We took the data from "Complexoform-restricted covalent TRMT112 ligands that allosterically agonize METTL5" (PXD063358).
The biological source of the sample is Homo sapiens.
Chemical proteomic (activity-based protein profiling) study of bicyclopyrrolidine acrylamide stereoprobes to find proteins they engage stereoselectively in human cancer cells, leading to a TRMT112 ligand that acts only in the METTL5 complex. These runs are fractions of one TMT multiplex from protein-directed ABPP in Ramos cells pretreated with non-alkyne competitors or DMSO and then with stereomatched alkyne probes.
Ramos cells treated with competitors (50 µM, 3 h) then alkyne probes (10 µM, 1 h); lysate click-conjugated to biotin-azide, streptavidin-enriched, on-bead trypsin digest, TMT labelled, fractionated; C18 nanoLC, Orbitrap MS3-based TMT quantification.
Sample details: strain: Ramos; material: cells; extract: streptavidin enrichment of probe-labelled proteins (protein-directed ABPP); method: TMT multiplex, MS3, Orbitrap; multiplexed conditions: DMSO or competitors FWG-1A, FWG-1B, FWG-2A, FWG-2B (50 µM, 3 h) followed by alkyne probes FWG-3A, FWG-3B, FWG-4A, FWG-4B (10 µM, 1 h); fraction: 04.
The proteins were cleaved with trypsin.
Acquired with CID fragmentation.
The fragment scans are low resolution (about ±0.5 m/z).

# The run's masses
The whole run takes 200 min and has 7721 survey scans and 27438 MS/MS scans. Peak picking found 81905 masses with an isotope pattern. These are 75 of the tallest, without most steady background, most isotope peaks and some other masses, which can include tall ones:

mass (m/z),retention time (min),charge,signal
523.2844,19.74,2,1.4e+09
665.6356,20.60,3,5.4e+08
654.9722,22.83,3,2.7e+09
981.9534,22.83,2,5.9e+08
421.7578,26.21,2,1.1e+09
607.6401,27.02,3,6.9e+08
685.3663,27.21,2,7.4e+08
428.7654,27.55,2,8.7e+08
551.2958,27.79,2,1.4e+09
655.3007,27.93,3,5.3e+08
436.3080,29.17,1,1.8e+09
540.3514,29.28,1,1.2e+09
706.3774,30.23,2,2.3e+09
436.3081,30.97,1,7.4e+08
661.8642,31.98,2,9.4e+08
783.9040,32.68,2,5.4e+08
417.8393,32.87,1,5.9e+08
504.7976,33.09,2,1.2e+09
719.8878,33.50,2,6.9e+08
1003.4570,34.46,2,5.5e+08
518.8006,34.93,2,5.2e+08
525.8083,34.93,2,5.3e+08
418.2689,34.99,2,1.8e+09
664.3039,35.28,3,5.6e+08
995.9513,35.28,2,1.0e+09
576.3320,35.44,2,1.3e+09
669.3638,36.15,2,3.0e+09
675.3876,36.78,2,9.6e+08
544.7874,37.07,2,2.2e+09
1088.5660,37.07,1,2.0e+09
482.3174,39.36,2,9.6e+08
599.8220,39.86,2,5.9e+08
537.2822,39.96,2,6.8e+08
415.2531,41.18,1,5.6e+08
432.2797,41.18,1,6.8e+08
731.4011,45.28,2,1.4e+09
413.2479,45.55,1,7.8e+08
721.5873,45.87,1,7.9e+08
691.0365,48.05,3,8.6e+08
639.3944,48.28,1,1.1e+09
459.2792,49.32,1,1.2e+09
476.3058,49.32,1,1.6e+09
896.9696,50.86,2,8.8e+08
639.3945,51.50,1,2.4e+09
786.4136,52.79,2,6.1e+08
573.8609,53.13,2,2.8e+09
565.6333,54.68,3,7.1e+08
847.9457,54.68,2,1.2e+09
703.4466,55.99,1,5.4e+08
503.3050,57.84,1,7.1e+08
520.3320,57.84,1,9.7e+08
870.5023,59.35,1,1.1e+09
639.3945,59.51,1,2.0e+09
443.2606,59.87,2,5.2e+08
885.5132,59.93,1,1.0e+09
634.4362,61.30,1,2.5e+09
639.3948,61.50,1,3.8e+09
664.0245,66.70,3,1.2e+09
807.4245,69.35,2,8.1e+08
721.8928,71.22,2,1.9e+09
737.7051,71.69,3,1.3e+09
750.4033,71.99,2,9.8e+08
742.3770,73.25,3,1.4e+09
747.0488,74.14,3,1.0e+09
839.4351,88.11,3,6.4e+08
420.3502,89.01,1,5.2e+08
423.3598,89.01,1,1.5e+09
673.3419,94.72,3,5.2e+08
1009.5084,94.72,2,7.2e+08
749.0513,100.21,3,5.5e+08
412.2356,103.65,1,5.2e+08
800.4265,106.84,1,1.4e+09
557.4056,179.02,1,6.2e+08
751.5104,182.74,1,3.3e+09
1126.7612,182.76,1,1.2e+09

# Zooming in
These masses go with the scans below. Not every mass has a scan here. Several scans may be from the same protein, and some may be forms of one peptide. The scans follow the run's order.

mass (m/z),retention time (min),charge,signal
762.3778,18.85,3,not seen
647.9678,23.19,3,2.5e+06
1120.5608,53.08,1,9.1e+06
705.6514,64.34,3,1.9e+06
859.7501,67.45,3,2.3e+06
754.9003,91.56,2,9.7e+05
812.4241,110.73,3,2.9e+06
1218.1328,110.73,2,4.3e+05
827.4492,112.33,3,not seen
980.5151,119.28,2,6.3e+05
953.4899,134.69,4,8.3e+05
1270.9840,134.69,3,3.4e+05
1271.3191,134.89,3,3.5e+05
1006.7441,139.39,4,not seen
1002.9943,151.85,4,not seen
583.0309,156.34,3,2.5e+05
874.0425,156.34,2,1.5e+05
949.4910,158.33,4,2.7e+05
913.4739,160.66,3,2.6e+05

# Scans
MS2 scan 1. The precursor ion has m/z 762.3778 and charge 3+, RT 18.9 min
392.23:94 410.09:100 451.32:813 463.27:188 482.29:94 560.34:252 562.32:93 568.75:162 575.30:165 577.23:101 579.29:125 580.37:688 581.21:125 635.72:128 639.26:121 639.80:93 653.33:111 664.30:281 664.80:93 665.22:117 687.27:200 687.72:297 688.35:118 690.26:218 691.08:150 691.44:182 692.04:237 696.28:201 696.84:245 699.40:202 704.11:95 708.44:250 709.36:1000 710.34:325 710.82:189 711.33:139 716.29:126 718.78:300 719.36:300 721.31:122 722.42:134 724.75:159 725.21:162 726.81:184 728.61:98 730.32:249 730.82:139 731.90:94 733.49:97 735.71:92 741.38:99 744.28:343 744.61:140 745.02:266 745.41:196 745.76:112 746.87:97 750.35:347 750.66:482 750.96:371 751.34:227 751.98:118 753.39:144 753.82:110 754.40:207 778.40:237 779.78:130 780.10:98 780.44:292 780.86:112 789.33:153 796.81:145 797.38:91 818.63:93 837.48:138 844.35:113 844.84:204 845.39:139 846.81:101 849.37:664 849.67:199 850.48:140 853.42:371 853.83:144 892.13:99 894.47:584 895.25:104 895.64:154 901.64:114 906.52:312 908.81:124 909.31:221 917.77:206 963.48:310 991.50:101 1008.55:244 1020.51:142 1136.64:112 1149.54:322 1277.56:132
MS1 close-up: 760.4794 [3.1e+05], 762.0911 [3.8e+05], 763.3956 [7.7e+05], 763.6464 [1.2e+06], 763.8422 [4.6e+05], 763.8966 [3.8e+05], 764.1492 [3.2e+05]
Possible peptides:
- (+304.21)-SAGGSGGAGGGEQNGQEEK(+304.21), probability 0.99
Source protein: Mothers against decapentaplegic homolog 2 (SMAD2, Q15796)
Peak identities: b1 (392.23) | y1 (451.32) | b2 (463.27) | b10++ (482.29) | y2-H2O (562.32) | b12++ (575.30) | b4 (577.23) | y2 (580.37) | y2 isotope (581.21) | b13++ (639.26) | b5 (664.30) | y10++ (690.26) | b14++ (696.28) | y3 (709.36) | y3 isotope (710.34) | y11++ (718.78) | b6 (721.31) | y12++ (754.40) | b7 (778.40) | y4 (837.48) | b8 (849.37) | b17++ (853.42) | y5 (894.47) | b9 (906.52) | b10 (963.48) | y6-NH3 (991.50) | y6 (1008.55) | b11 (1020.51) | y7 (1136.64) | b12 (1149.54) | b13 (1277.56)

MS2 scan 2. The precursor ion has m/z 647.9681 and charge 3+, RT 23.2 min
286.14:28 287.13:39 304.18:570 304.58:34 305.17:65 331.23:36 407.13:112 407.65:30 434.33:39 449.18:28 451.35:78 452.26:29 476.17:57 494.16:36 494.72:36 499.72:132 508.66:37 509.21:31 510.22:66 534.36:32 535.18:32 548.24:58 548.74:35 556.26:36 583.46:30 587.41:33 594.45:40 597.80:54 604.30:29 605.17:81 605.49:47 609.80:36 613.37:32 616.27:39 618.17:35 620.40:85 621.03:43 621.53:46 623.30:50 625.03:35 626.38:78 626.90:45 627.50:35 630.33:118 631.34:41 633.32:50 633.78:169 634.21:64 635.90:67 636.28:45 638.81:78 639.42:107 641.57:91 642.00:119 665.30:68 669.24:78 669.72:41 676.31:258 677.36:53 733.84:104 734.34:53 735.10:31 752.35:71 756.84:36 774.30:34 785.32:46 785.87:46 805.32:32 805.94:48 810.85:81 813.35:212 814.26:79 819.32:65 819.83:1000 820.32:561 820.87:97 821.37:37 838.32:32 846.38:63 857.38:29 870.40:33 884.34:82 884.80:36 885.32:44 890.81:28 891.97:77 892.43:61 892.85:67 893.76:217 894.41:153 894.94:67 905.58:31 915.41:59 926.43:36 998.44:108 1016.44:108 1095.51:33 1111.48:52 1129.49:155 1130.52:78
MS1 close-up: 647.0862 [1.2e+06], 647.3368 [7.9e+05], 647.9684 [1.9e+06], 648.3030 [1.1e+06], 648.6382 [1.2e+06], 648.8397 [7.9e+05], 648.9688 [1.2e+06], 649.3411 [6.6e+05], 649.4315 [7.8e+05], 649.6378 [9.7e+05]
Possible peptides:
- (+304.21)-EAC(+57.02)SYTIHAEGDER, probability 0.99
Source protein: Malonate--CoA ligase ACSF3, mitochondrial (ACSF3, Q4G176)
Peak identities: y2-H2O (286.14) | y2 (304.18) | y7++ (407.13) | b1 (434.33) | y4 (476.17) | y5 (605.17) | y11-H2O++ (630.33) | b8++ (633.78) | y11++ (639.42) | prec-H2O+++ (642.00) | b3 (665.30) | y6 (676.31) | y6 isotope (677.36) | b10++ (733.84) | b4 (752.35) | b12-H2O++ (810.85) | y7 (813.35) | y7 isotope (814.26) | b12++ (819.83) | b13++ (884.34) | b5 (915.41) | y8 (926.43) | b6-H2O (998.44) | b6 (1016.44) | b7 (1129.49) | b7 isotope (1130.52)

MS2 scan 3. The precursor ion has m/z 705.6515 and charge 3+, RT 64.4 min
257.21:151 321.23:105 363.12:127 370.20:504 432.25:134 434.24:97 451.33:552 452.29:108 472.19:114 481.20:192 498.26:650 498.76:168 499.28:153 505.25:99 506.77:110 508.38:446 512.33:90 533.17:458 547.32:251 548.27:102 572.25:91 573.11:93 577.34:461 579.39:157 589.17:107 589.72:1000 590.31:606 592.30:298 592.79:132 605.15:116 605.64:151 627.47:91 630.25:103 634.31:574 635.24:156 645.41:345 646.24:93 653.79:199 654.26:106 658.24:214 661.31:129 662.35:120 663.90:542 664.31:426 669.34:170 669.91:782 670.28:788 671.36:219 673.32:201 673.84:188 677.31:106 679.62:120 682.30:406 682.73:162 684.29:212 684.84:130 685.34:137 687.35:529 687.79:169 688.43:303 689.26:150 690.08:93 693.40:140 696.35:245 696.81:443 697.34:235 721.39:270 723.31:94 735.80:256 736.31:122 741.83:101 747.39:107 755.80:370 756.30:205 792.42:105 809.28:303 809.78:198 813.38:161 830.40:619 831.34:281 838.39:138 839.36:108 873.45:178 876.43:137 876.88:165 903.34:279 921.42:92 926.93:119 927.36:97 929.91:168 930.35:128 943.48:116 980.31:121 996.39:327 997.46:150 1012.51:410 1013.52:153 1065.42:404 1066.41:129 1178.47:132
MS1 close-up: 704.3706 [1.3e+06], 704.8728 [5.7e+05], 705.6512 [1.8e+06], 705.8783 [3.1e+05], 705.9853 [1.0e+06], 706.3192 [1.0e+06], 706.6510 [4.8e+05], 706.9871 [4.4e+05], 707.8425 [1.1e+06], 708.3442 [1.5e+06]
Possible peptides: no peptide assigned

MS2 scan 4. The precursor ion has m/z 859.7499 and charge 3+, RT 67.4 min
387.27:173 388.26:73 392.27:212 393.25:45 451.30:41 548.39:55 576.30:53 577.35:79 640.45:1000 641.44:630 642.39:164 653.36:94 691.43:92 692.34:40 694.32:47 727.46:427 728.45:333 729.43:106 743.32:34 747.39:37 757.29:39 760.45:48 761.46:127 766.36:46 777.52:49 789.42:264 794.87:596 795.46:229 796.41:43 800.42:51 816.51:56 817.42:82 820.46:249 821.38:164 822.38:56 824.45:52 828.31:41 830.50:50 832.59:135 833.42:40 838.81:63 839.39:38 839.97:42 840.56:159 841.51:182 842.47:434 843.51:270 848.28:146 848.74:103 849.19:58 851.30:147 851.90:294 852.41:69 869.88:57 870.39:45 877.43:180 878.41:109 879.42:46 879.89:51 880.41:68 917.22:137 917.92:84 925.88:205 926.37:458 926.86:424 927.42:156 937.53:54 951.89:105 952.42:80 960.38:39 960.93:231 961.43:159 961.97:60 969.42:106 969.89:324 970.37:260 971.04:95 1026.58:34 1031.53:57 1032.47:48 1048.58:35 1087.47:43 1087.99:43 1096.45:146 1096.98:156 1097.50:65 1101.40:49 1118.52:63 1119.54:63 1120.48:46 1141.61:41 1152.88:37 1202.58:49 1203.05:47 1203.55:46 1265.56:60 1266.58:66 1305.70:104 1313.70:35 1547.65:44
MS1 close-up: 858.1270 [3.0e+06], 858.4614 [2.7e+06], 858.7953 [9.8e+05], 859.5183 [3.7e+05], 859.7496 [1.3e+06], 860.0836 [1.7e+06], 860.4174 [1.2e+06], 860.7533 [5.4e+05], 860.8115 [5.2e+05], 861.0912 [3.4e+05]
Possible peptides:
- (+304.21)-SPSDEGPGSM(+15.99)GDDGQLSPGVLVR, probability 0.99
Source protein: Mitogen-activated protein kinase kinase kinase kinase 1 (MAP4K1, Q92918)
Peak identities: y3 (387.27) | b1 (392.27) | b1 isotope (393.25) | a3 (548.39) | b3 (576.30) | y6 (640.45) | b4 (691.43) | b4 isotope (692.34) | y7 (727.46) | b5 (820.46) | b5 isotope (821.38) | y8 (840.56) | y17++ (851.30) | b6 (877.43) | b6 isotope (878.41) | b16-H2O++ (917.22) | b16++ (926.37) | b17++ (969.89) | b8 (1031.53) | b20++ (1096.45) | b9 (1118.52) | b10 (1265.56)

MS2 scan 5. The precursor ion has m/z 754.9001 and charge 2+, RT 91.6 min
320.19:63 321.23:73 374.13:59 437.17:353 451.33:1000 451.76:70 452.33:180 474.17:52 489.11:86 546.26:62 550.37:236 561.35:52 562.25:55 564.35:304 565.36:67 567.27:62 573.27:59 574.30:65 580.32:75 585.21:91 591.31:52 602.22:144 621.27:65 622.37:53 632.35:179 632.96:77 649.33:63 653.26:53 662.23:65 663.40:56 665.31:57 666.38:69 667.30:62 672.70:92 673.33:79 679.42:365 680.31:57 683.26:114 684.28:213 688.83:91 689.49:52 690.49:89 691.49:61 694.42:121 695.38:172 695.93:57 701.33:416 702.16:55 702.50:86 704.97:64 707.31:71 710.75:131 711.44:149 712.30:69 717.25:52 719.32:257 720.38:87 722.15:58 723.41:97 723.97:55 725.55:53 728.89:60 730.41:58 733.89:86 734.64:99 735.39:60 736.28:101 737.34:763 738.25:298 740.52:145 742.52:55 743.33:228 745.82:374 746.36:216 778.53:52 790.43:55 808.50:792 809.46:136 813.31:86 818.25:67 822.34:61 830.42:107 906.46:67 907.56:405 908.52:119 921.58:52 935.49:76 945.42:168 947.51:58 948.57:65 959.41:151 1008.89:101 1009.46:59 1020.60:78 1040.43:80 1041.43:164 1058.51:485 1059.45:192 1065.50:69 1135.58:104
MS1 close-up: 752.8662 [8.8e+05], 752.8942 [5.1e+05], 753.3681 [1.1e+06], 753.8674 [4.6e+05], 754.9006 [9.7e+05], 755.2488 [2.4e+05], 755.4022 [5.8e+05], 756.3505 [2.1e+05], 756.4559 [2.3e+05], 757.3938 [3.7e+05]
Possible peptides:
- NMQDLVEDLK(+304.21), probability 0.99
Source protein: Keratin, type II cytoskeletal 6B (KRT6B, P04259) (or a close relative), a common contaminant
Peak identities: b3 (374.13) | y1 (451.33) | b4 (489.11) | y2 (564.35) | y2 isotope (565.36) | a5 (574.30) | b5-NH3 (585.21) | b5 (602.22) | y8++ (632.35) | a6 (673.33) | y3 (679.42) | y3 isotope (680.31) | b6-H2O (683.26) | b6-NH3 (684.28) | b6 (701.33) | b6 isotope (702.16) | prec-H2O++ (745.82) | y4-H2O (790.43) | y4 (808.50) | y4 isotope (809.46) | b7-NH3 (813.31) | b7 (830.42) | y5 (907.56) | y5 isotope (908.52) | b8 (945.42) | y6 (1020.60) | b9-H2O (1040.43) | b9-NH3 (1041.43) | b9 (1058.51) | b9 isotope (1059.45) | y7 (1135.58)

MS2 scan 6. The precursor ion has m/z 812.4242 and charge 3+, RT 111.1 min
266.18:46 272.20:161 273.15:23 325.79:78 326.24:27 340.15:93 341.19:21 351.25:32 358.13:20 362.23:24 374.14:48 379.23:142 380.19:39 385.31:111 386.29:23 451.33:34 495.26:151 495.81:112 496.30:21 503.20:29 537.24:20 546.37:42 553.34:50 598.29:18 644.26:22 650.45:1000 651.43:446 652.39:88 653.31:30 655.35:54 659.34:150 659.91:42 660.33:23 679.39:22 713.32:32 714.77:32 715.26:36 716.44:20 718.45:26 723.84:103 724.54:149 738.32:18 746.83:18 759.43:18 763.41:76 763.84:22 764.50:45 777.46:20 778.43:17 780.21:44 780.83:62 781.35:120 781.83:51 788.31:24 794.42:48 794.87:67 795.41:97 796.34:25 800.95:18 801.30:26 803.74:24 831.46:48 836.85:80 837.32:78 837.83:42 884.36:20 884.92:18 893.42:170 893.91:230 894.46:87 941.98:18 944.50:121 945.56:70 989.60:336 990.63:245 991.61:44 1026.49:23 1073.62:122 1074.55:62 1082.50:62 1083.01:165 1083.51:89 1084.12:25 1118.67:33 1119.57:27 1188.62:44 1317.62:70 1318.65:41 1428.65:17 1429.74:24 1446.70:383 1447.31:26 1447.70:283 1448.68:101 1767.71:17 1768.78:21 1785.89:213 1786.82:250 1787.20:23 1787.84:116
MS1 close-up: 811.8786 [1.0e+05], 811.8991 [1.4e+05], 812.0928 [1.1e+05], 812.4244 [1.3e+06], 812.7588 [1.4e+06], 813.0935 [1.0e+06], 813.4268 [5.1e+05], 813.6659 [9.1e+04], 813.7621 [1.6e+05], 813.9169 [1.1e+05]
Possible peptides:
- (+304.21)-GPSIGDIEDEEPELPPAIPR, probability 0.99
Source protein: Mitogen-activated protein kinase kinase kinase kinase 1 (MAP4K1, Q92918)
Peak identities: y2 (272.20) | y6++ (325.79) | b1 (362.23) | y3 (385.31) | y3 isotope (386.29) | y9++ (495.26) | b3 (546.37) | y5 (553.34) | y6 (650.45) | y6 isotope (651.43) | b4 or b10++ (659.34) | b11++ (723.84) | b6 (831.46) | b13++ (836.85) | b14++ (893.91) | b7 (944.50) | y9 (989.60) | b8 (1073.62) | b8 isotope (1074.55) | b18++ (1083.01) | y10 (1118.67) | y10 isotope (1119.57) | b9 (1188.62) | b10 (1317.62) | b10 isotope (1318.65) | b11 (1446.70) | b14 (1785.89) | b14 isotope (1786.82)

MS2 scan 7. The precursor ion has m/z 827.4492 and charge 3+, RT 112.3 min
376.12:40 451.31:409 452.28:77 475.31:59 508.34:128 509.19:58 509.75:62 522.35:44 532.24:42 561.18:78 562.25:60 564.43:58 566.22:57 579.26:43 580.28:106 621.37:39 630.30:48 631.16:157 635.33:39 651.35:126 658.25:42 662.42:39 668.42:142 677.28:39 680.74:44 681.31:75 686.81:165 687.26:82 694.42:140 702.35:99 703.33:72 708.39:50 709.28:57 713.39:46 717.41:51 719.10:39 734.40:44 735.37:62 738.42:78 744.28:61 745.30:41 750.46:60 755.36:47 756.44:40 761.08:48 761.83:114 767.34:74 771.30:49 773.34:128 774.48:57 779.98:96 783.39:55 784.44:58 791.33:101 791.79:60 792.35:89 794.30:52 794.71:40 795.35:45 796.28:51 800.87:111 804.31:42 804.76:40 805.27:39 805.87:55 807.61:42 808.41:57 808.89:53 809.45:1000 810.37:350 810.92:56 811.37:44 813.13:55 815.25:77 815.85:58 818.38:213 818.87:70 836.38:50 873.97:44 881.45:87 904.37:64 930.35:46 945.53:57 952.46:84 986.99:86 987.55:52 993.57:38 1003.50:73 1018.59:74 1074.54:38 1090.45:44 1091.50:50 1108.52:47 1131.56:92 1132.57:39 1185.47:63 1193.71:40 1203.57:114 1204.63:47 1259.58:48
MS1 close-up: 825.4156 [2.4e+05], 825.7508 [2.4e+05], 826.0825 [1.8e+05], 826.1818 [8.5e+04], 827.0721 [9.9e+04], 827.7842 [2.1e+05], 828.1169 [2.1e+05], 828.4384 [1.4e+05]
Possible peptides:
- (+304.21)-AVELGDELQIDAIDDQK(+304.21), probability 0.99
Source protein: Chromosome alignment-maintaining phosphoprotein 1 (CHAMP1, Q96JM3)
Peak identities: y1 (451.31) | y1 isotope (452.28) | b2 (475.31) | b10++ (686.81) | y3 (694.42) | b4 (717.41) | b12++ (779.98) | y4-H2O (791.33) | y4 (809.45) | y4 isotope (810.37) | y6 (993.57) | b7 (1018.59) | y7 (1108.52) | b8 (1131.56) | b8 isotope (1132.57) | b9 (1259.58)

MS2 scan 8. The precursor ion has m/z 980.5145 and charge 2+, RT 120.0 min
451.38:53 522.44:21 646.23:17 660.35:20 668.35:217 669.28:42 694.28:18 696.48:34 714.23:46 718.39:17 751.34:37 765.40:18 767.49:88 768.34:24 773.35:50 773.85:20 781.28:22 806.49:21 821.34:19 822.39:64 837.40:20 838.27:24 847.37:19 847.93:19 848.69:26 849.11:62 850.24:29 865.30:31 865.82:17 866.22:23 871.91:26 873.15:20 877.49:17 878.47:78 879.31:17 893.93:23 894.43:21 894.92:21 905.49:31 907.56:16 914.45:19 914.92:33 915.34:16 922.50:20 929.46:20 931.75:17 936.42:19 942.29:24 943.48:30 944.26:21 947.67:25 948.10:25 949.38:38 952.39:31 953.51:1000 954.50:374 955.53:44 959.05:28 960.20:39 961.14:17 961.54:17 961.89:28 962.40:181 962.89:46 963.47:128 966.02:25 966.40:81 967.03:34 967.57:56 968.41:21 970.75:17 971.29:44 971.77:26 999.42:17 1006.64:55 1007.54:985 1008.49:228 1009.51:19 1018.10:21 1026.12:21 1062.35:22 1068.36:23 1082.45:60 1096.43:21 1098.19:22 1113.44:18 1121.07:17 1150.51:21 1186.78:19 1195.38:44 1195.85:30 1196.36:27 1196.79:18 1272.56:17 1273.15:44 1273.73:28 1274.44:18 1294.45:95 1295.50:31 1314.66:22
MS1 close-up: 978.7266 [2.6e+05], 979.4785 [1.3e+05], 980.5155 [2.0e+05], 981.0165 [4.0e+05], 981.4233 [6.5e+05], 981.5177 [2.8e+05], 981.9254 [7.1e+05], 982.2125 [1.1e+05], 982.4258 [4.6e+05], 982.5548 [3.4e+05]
Possible peptides:
- (+304.21)-LM(+15.99)EALEPPLEEQQI, probability 0.90
Source protein: Chromosome alignment-maintaining phosphoprotein 1 (CHAMP1, Q96JM3)
Peak identities: b5 (878.47) | b5 isotope (879.31) | y8 (953.51) | y8 isotope (954.50) | b6 (1007.54) | b6 isotope (1008.49) | y9 (1082.45) | b9 (1314.66)

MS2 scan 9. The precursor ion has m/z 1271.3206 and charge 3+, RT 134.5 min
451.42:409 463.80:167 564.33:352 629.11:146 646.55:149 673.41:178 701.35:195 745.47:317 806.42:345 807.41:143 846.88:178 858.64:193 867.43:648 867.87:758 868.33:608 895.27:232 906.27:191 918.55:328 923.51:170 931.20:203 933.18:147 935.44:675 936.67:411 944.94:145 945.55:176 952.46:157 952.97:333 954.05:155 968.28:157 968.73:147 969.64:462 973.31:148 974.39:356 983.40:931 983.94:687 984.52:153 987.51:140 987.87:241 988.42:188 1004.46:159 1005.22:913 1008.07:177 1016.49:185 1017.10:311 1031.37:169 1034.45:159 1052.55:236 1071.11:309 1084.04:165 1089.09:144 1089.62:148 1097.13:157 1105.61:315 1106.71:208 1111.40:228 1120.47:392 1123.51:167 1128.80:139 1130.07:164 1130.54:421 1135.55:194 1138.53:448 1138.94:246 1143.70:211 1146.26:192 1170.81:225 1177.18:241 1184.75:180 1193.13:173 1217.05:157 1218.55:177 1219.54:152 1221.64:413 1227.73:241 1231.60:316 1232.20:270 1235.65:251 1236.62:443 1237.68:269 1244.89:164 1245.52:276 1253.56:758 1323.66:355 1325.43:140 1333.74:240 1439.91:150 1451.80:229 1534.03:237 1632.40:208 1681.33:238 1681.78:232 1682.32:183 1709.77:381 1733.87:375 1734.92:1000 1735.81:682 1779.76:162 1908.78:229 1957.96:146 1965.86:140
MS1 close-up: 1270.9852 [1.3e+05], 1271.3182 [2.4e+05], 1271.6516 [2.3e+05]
Possible peptides:
- (+304.21)-EVLVEDM(+15.99)VSQEEAQGLPSSELDAVENQLK(+304.21) at M+1, probability 0.75
- (+304.21)-EVLVEDM(+15.99)VSQEEAQGLPSSELDAVEN(+0.98)QLK(+304.21), probability 0.05
- (+304.21)-EVLVEDM(+15.99)VSQEEAQ(+0.98)GLPSSELDAVENQLK(+304.21), probability 0.05
- (+304.21)-EVLVEDM(+15.99)VSQ(+0.98)EEAQGLPSSELDAVENQLK(+304.21), probability 0.05
The 1 Da shift has two readings: isotope or deamidation.
Source protein: Zinc finger protein 24 (ZNF24, P17028)
Peak identities (first sequence): y1 (451.42) | y2 (564.33) | b4 (745.47) | y4 (806.42) | y4 isotope (807.41) | y13++ (867.43) | y5 (935.44) | b14-H2O++ (945.55) | y15++ (952.97) | b15++ (983.40) | y16++ (1016.49) | y6 (1034.45) | y17++ (1052.55) | y7 (1105.61) | y7 isotope (1106.71) | b8 (1235.65) | y9 (1333.74) | y13 (1733.87) | b13 (1779.76)

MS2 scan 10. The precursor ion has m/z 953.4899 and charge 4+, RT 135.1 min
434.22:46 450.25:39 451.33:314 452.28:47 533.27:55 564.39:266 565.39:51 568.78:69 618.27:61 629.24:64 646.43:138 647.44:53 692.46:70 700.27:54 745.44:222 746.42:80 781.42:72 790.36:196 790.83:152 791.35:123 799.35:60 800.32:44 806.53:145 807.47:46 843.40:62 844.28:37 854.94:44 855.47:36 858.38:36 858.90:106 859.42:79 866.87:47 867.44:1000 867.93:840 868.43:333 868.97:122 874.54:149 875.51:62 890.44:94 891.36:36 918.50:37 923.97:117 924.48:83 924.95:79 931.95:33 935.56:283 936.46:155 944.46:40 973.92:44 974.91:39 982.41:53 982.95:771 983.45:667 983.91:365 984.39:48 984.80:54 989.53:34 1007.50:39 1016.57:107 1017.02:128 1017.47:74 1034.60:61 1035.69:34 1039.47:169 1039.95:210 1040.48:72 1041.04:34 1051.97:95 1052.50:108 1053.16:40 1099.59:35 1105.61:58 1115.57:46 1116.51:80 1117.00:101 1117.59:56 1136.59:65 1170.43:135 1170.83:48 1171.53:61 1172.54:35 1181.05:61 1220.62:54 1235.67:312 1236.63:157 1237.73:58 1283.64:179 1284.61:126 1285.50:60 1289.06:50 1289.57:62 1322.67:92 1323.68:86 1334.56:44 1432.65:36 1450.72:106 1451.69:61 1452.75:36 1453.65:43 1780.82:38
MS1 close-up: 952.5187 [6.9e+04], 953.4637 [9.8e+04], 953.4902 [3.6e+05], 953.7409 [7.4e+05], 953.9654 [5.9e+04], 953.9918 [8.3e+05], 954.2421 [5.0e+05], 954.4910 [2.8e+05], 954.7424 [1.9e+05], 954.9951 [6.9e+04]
Possible peptides:
- (+304.21)-EVLVEDM(+15.99)VSQEEAQGLPSSELDAVENQLK(+304.21), probability 0.99
Source protein: Zinc finger protein 24 (ZNF24, P17028)
Peak identities: y1 (451.33) | y1 isotope (452.28) | b2 (533.27) | y2 (564.39) | y2 isotope (565.39) | b3 (646.43) | b3 isotope (647.44) | y3 (692.46) | b4 (745.44) | b4 isotope (746.42) | b11++ (790.36) | y4 (806.53) | y4 isotope (807.47) | y13++ (867.44) | b5 (874.54) | b5 isotope (875.51) | b13++ (890.44) | y5-NH3 (918.50) | y14++ (923.97) | y5 (935.56) | y5 isotope (936.46) | b15++ (982.95) | b6 (989.53) | y16++ (1017.02) | y6 (1034.60) | y6 isotope (1035.69) | b16++ (1039.95) | y17++ (1052.50) | y7 (1105.61) | y18++ (1117.00) | b7 (1136.59) | y19++ (1181.05) | y8 (1220.62) | b8 (1235.67) | b8 isotope (1236.63) | b9 (1322.67) | b9 isotope (1323.68) | b10 (1450.72) | b10 isotope (1451.69)

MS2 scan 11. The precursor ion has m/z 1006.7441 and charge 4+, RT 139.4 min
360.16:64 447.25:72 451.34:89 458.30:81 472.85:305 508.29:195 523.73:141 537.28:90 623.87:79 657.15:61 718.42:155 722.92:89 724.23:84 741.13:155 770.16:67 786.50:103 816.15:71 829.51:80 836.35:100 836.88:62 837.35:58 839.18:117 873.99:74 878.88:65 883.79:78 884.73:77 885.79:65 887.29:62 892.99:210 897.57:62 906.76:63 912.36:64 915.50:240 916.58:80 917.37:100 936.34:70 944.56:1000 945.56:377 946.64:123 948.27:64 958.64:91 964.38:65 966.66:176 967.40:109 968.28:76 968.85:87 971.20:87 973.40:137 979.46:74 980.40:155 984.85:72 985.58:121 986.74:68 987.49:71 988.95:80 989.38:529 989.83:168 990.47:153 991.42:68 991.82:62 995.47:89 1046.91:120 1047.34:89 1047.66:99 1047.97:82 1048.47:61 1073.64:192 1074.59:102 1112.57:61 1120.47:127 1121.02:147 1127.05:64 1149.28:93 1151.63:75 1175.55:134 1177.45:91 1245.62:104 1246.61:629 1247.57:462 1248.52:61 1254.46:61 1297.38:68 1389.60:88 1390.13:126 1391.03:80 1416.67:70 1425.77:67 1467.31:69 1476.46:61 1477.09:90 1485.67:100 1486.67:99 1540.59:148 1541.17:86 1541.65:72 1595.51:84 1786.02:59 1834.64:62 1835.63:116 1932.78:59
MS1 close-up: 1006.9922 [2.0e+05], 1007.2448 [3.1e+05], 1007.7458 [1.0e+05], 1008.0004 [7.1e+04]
Possible peptides:
- (+304.21)-AAPLEEMEAPAADAIM(+15.99)SPEEELDGYEPEPLGK(+304.21), probability 0.90
Source protein: Induced myeloid leukemia cell differentiation protein Mcl-1 (MCL1, Q07820)
Peak identities: b2 (447.25) | y1 (451.34) | b6++ (458.30) | y6++ (472.85) | y2 (508.29) | b7++ (523.73) | y7++ (537.28) | y4 (718.42) | b5 (786.50) | y5-H2O (829.51) | b15++ (892.99) | b6-H2O (897.57) | b6 (915.50) | b6 isotope (916.58) | y6 (944.56) | y6 isotope (945.56) | b16++ (966.66) | y16++ (1046.91) | y7 (1073.64) | y7 isotope (1074.59) | y17++ (1121.02) | b8 (1175.55) | y18++ (1177.45) | b9 (1246.61) | b9 isotope (1247.57) | y23++ (1390.13) | b25-H2O++ (1467.31) | b12 (1485.67) | b12 isotope (1486.67) | b26++ (1540.59)

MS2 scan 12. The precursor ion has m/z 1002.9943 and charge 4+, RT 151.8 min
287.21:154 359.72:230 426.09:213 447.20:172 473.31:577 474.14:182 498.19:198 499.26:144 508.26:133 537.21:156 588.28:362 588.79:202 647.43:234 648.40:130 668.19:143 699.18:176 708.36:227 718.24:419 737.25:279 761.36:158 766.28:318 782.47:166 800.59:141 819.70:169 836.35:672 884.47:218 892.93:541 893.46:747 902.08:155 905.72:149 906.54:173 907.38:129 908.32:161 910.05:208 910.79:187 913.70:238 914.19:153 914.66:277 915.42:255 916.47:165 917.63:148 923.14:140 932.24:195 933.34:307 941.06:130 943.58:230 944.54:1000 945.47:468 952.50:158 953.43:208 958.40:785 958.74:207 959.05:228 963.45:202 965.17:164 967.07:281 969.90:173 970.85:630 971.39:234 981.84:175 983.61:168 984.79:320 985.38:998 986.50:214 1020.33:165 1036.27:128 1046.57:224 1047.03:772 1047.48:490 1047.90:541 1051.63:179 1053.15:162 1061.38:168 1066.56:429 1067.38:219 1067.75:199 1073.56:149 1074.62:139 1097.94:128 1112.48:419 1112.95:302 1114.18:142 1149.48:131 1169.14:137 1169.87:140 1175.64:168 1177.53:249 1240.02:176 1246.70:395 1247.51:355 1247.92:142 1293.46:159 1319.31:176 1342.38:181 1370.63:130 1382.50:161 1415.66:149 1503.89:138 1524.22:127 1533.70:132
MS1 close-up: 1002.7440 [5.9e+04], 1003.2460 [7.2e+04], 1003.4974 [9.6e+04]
Possible peptides:
- (+304.21)-AAPLEEMEAPAADAIMSPEEELDGYEPEPLGK(+304.21) at M+1, probability 0.90
Source protein: Induced myeloid leukemia cell differentiation protein Mcl-1 (MCL1, Q07820)
Peak identities: b2 (447.20) | y2 (508.26) | y4 (718.24) | y6 (944.54) | y6 isotope (945.47) | b16++ (958.40) | b7 (1046.57) | y16++ (1047.03) | y7 (1073.56) | y17++ (1112.48) | y18++ (1169.14) | b8 (1175.64) | b9 (1246.70) | b9 isotope (1247.51)

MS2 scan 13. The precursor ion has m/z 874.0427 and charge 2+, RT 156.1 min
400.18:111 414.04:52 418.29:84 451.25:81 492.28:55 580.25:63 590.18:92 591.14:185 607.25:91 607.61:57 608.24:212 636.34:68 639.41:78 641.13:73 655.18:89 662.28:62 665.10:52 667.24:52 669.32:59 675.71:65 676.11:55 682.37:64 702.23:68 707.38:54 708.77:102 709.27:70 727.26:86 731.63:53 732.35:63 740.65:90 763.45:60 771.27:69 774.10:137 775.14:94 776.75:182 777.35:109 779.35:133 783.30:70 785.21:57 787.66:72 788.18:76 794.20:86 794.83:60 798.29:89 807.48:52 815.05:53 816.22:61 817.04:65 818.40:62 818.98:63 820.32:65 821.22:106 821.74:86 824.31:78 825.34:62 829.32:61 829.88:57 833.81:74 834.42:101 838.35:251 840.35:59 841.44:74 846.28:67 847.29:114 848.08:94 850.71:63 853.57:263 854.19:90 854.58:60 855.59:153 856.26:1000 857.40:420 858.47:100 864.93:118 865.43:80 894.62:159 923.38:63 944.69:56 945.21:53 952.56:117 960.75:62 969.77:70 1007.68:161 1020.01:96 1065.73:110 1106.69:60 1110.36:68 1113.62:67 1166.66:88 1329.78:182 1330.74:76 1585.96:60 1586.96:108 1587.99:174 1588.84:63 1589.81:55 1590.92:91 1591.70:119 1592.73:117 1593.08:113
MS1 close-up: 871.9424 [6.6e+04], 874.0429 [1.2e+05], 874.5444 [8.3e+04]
Possible peptides:
- (+304.21)-LYTLVLVLQPQR, probability 0.90
Source protein: Oxidized purine nucleoside triphosphate hydrolase (NUDT1, P36639)
Peak identities: y3 (400.18) | b1 (418.29) | b3 (682.37) | y7 (853.57) | prec-H2O++ (864.93) | b5 (894.62) | y8 (952.56) | b6 (1007.68) | y9 (1065.73) | b7 (1106.69) | y10 (1166.66) | y11 (1329.78) | y11 isotope (1330.74)

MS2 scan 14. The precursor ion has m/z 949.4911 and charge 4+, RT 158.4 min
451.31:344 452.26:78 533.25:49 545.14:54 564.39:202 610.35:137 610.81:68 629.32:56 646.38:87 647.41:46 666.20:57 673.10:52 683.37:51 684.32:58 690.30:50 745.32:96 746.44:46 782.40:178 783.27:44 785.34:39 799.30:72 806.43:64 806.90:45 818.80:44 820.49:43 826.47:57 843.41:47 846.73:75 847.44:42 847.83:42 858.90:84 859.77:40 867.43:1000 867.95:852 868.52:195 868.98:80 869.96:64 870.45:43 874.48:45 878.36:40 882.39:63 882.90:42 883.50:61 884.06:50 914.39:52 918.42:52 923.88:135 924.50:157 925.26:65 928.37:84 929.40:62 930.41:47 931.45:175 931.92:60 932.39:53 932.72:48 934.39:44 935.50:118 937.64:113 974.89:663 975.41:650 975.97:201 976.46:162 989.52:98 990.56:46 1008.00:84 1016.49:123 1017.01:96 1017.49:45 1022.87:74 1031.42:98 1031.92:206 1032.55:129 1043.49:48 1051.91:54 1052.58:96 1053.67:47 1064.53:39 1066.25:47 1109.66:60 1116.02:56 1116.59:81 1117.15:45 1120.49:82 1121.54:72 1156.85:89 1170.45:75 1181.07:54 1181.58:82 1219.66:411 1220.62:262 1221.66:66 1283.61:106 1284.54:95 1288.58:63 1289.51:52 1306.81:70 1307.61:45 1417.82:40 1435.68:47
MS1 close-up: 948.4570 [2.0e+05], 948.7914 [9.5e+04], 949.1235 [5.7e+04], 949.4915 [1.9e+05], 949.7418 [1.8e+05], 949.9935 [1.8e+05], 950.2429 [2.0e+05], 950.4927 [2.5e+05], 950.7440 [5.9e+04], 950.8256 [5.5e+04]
Against scan 10, the neutral mass is about 16.00 Da lighter. The peaks in common include that scan's b6, y1, y2, y4, y5, y8, y13++ and y18++. Moved by the same mass, divided by the ion's charge: scan 10's b7 to 1120.49, b8 to 1219.66, b9 to 1306.81, b11++ to 782.40, b15++ to 974.89.
Possible peptides:
- (+304.21)-EVLVEDMVSQEEAQGLPSSELDAVENQLK(+304.21), probability 0.99
Source protein: Zinc finger protein 24 (ZNF24, P17028)
Peak identities: y1 (451.31) | y1 isotope (452.26) | b2 (533.25) | y2 (564.39) | b3 (646.38) | b3 isotope (647.41) | b4 (745.32) | b4 isotope (746.44) | b11++ (782.40) | y4 (806.43) | y13++ (867.43) | b5 (874.48) | y14++ (924.50) | y5 (935.50) | b14-H2O++ (937.64) | b15++ (974.89) | b6 (989.52) | b6 isotope (990.56) | y16-NH3++ or y16-H2O++ (1008.00) | y16++ (1016.49) | b16++ (1031.92) | y18++ (1116.59) | b7 (1120.49) | b7 isotope (1121.54) | y19++ (1181.58) | b8 (1219.66) | y8 (1220.62) | y8 isotope (1221.66) | b9 (1306.81) | b9 isotope (1307.61)

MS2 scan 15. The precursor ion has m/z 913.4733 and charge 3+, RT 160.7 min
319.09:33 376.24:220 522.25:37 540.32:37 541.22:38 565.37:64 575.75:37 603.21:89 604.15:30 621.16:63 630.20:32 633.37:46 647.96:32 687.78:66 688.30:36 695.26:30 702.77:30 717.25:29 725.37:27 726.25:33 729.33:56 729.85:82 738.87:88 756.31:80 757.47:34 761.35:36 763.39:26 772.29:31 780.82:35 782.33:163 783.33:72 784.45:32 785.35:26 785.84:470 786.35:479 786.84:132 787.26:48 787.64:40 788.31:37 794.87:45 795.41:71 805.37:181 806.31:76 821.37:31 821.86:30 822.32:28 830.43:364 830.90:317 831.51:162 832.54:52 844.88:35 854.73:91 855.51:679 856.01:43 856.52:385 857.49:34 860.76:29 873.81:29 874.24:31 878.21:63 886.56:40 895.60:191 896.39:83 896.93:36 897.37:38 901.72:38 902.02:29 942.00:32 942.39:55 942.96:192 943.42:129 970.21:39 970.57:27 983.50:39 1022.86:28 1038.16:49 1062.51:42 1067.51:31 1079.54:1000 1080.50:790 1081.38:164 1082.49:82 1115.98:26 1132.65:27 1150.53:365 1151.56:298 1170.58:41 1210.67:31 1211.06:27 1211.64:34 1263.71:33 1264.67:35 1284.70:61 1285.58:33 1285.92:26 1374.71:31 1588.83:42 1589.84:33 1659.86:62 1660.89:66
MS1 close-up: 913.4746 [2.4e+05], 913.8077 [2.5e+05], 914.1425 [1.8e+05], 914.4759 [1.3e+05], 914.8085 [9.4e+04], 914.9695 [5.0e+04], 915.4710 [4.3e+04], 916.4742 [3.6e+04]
Possible peptides:
- (+304.21)-APPWVPAM(+15.99)GFTLAPSLGC(+57.02)FVGSR, probability 0.99
Source protein: Translocator protein (TSPO, P30536)
Peak identities: y3 (319.09) | b1 (376.24) | y5 (565.37) | y11++ (575.75) | y6 (725.37) | b11-H2O++ or b11-NH3++ (729.85) | b11++ (738.87) | y7 (782.33) | y7 isotope (783.33) | b12-H2O++ (785.84) | b13++ (830.43) | b5 (855.51) | y8 (895.60) | y18++ (942.96) | y10-NH3 (1062.51) | y10 (1079.54) | y10 isotope (1080.50) | y11 (1150.53) | y11 isotope (1151.56) | b8 (1170.58) | y12 (1263.71) | b10 (1374.71) | b12 (1588.83) | b12 isotope (1589.84) | b13 (1659.86) | b13 isotope (1660.89)

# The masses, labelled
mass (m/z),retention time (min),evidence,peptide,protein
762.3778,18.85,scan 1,(+304.21)-SAGGSGGAGGGEQNGQEEK(+304.21),SMAD2
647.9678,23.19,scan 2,(+304.21)-EAC(+57.02)SYTIHAEGDER,ACSF3
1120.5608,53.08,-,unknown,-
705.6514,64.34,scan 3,unknown,-
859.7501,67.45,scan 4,(+304.21)-SPSDEGPGSM(+15.99)GDDGQLSPGVLVR,MAP4K1
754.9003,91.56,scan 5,NMQDLVEDLK(+304.21),"KRT6B (or a close relative), a contaminant"
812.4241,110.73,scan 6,(+304.21)-GPSIGDIEDEEPELPPAIPR,MAP4K1
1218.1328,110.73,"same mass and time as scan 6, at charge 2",(+304.21)-GPSIGDIEDEEPELPPAIPR,MAP4K1
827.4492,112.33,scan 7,(+304.21)-AVELGDELQIDAIDDQK(+304.21),CHAMP1
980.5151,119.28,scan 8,(+304.21)-LM(+15.99)EALEPPLEEQQI,CHAMP1
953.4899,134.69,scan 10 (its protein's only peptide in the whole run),(+304.21)-EVLVEDM(+15.99)VSQEEAQGLPSSELDAVENQLK(+304.21),ZNF24 (rests on one peptide)
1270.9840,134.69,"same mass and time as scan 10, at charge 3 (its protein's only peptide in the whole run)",(+304.21)-EVLVEDM(+15.99)VSQEEAQGLPSSELDAVENQLK(+304.21),ZNF24 (rests on one peptide)
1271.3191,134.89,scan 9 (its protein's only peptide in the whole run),(+304.21)-EVLVEDM(+15.99)VSQEEAQGLPSSELDAVENQLK(+304.21) at M+1 (uncertain),ZNF24 (rests on one peptide)
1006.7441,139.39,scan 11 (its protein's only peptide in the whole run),(+304.21)-AAPLEEMEAPAADAIM(+15.99)SPEEELDGYEPEPLGK(+304.21),MCL1 (rests on one peptide)
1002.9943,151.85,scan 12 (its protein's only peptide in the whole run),(+304.21)-AAPLEEMEAPAADAIMSPEEELDGYEPEPLGK(+304.21) at M+1,MCL1 (rests on one peptide)
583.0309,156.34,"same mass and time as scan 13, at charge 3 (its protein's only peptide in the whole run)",(+304.21)-LYTLVLVLQPQR,NUDT1 (rests on one peptide)
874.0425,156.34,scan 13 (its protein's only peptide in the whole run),(+304.21)-LYTLVLVLQPQR,NUDT1 (rests on one peptide)
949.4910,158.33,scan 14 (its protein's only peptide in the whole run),(+304.21)-EVLVEDMVSQEEAQGLPSSELDAVENQLK(+304.21),ZNF24 (rests on one peptide)
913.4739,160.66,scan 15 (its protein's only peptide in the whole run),(+304.21)-APPWVPAM(+15.99)GFTLAPSLGC(+57.02)FVGSR,TSPO (rests on one peptide)

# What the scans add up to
- Scans 4 and 6: 2 peptides of Mitogen-activated protein kinase kinase kinase kinase 1 (MAP4K1, Q92918). These scans cover residues 297-316 and 405-427 of its 833 residues.
- Scans 7 and 8: 2 peptides of Chromosome alignment-maintaining phosphoprotein 1 (CHAMP1, Q96JM3). These scans cover residues 575-591 and 799-812 of its 812 residues.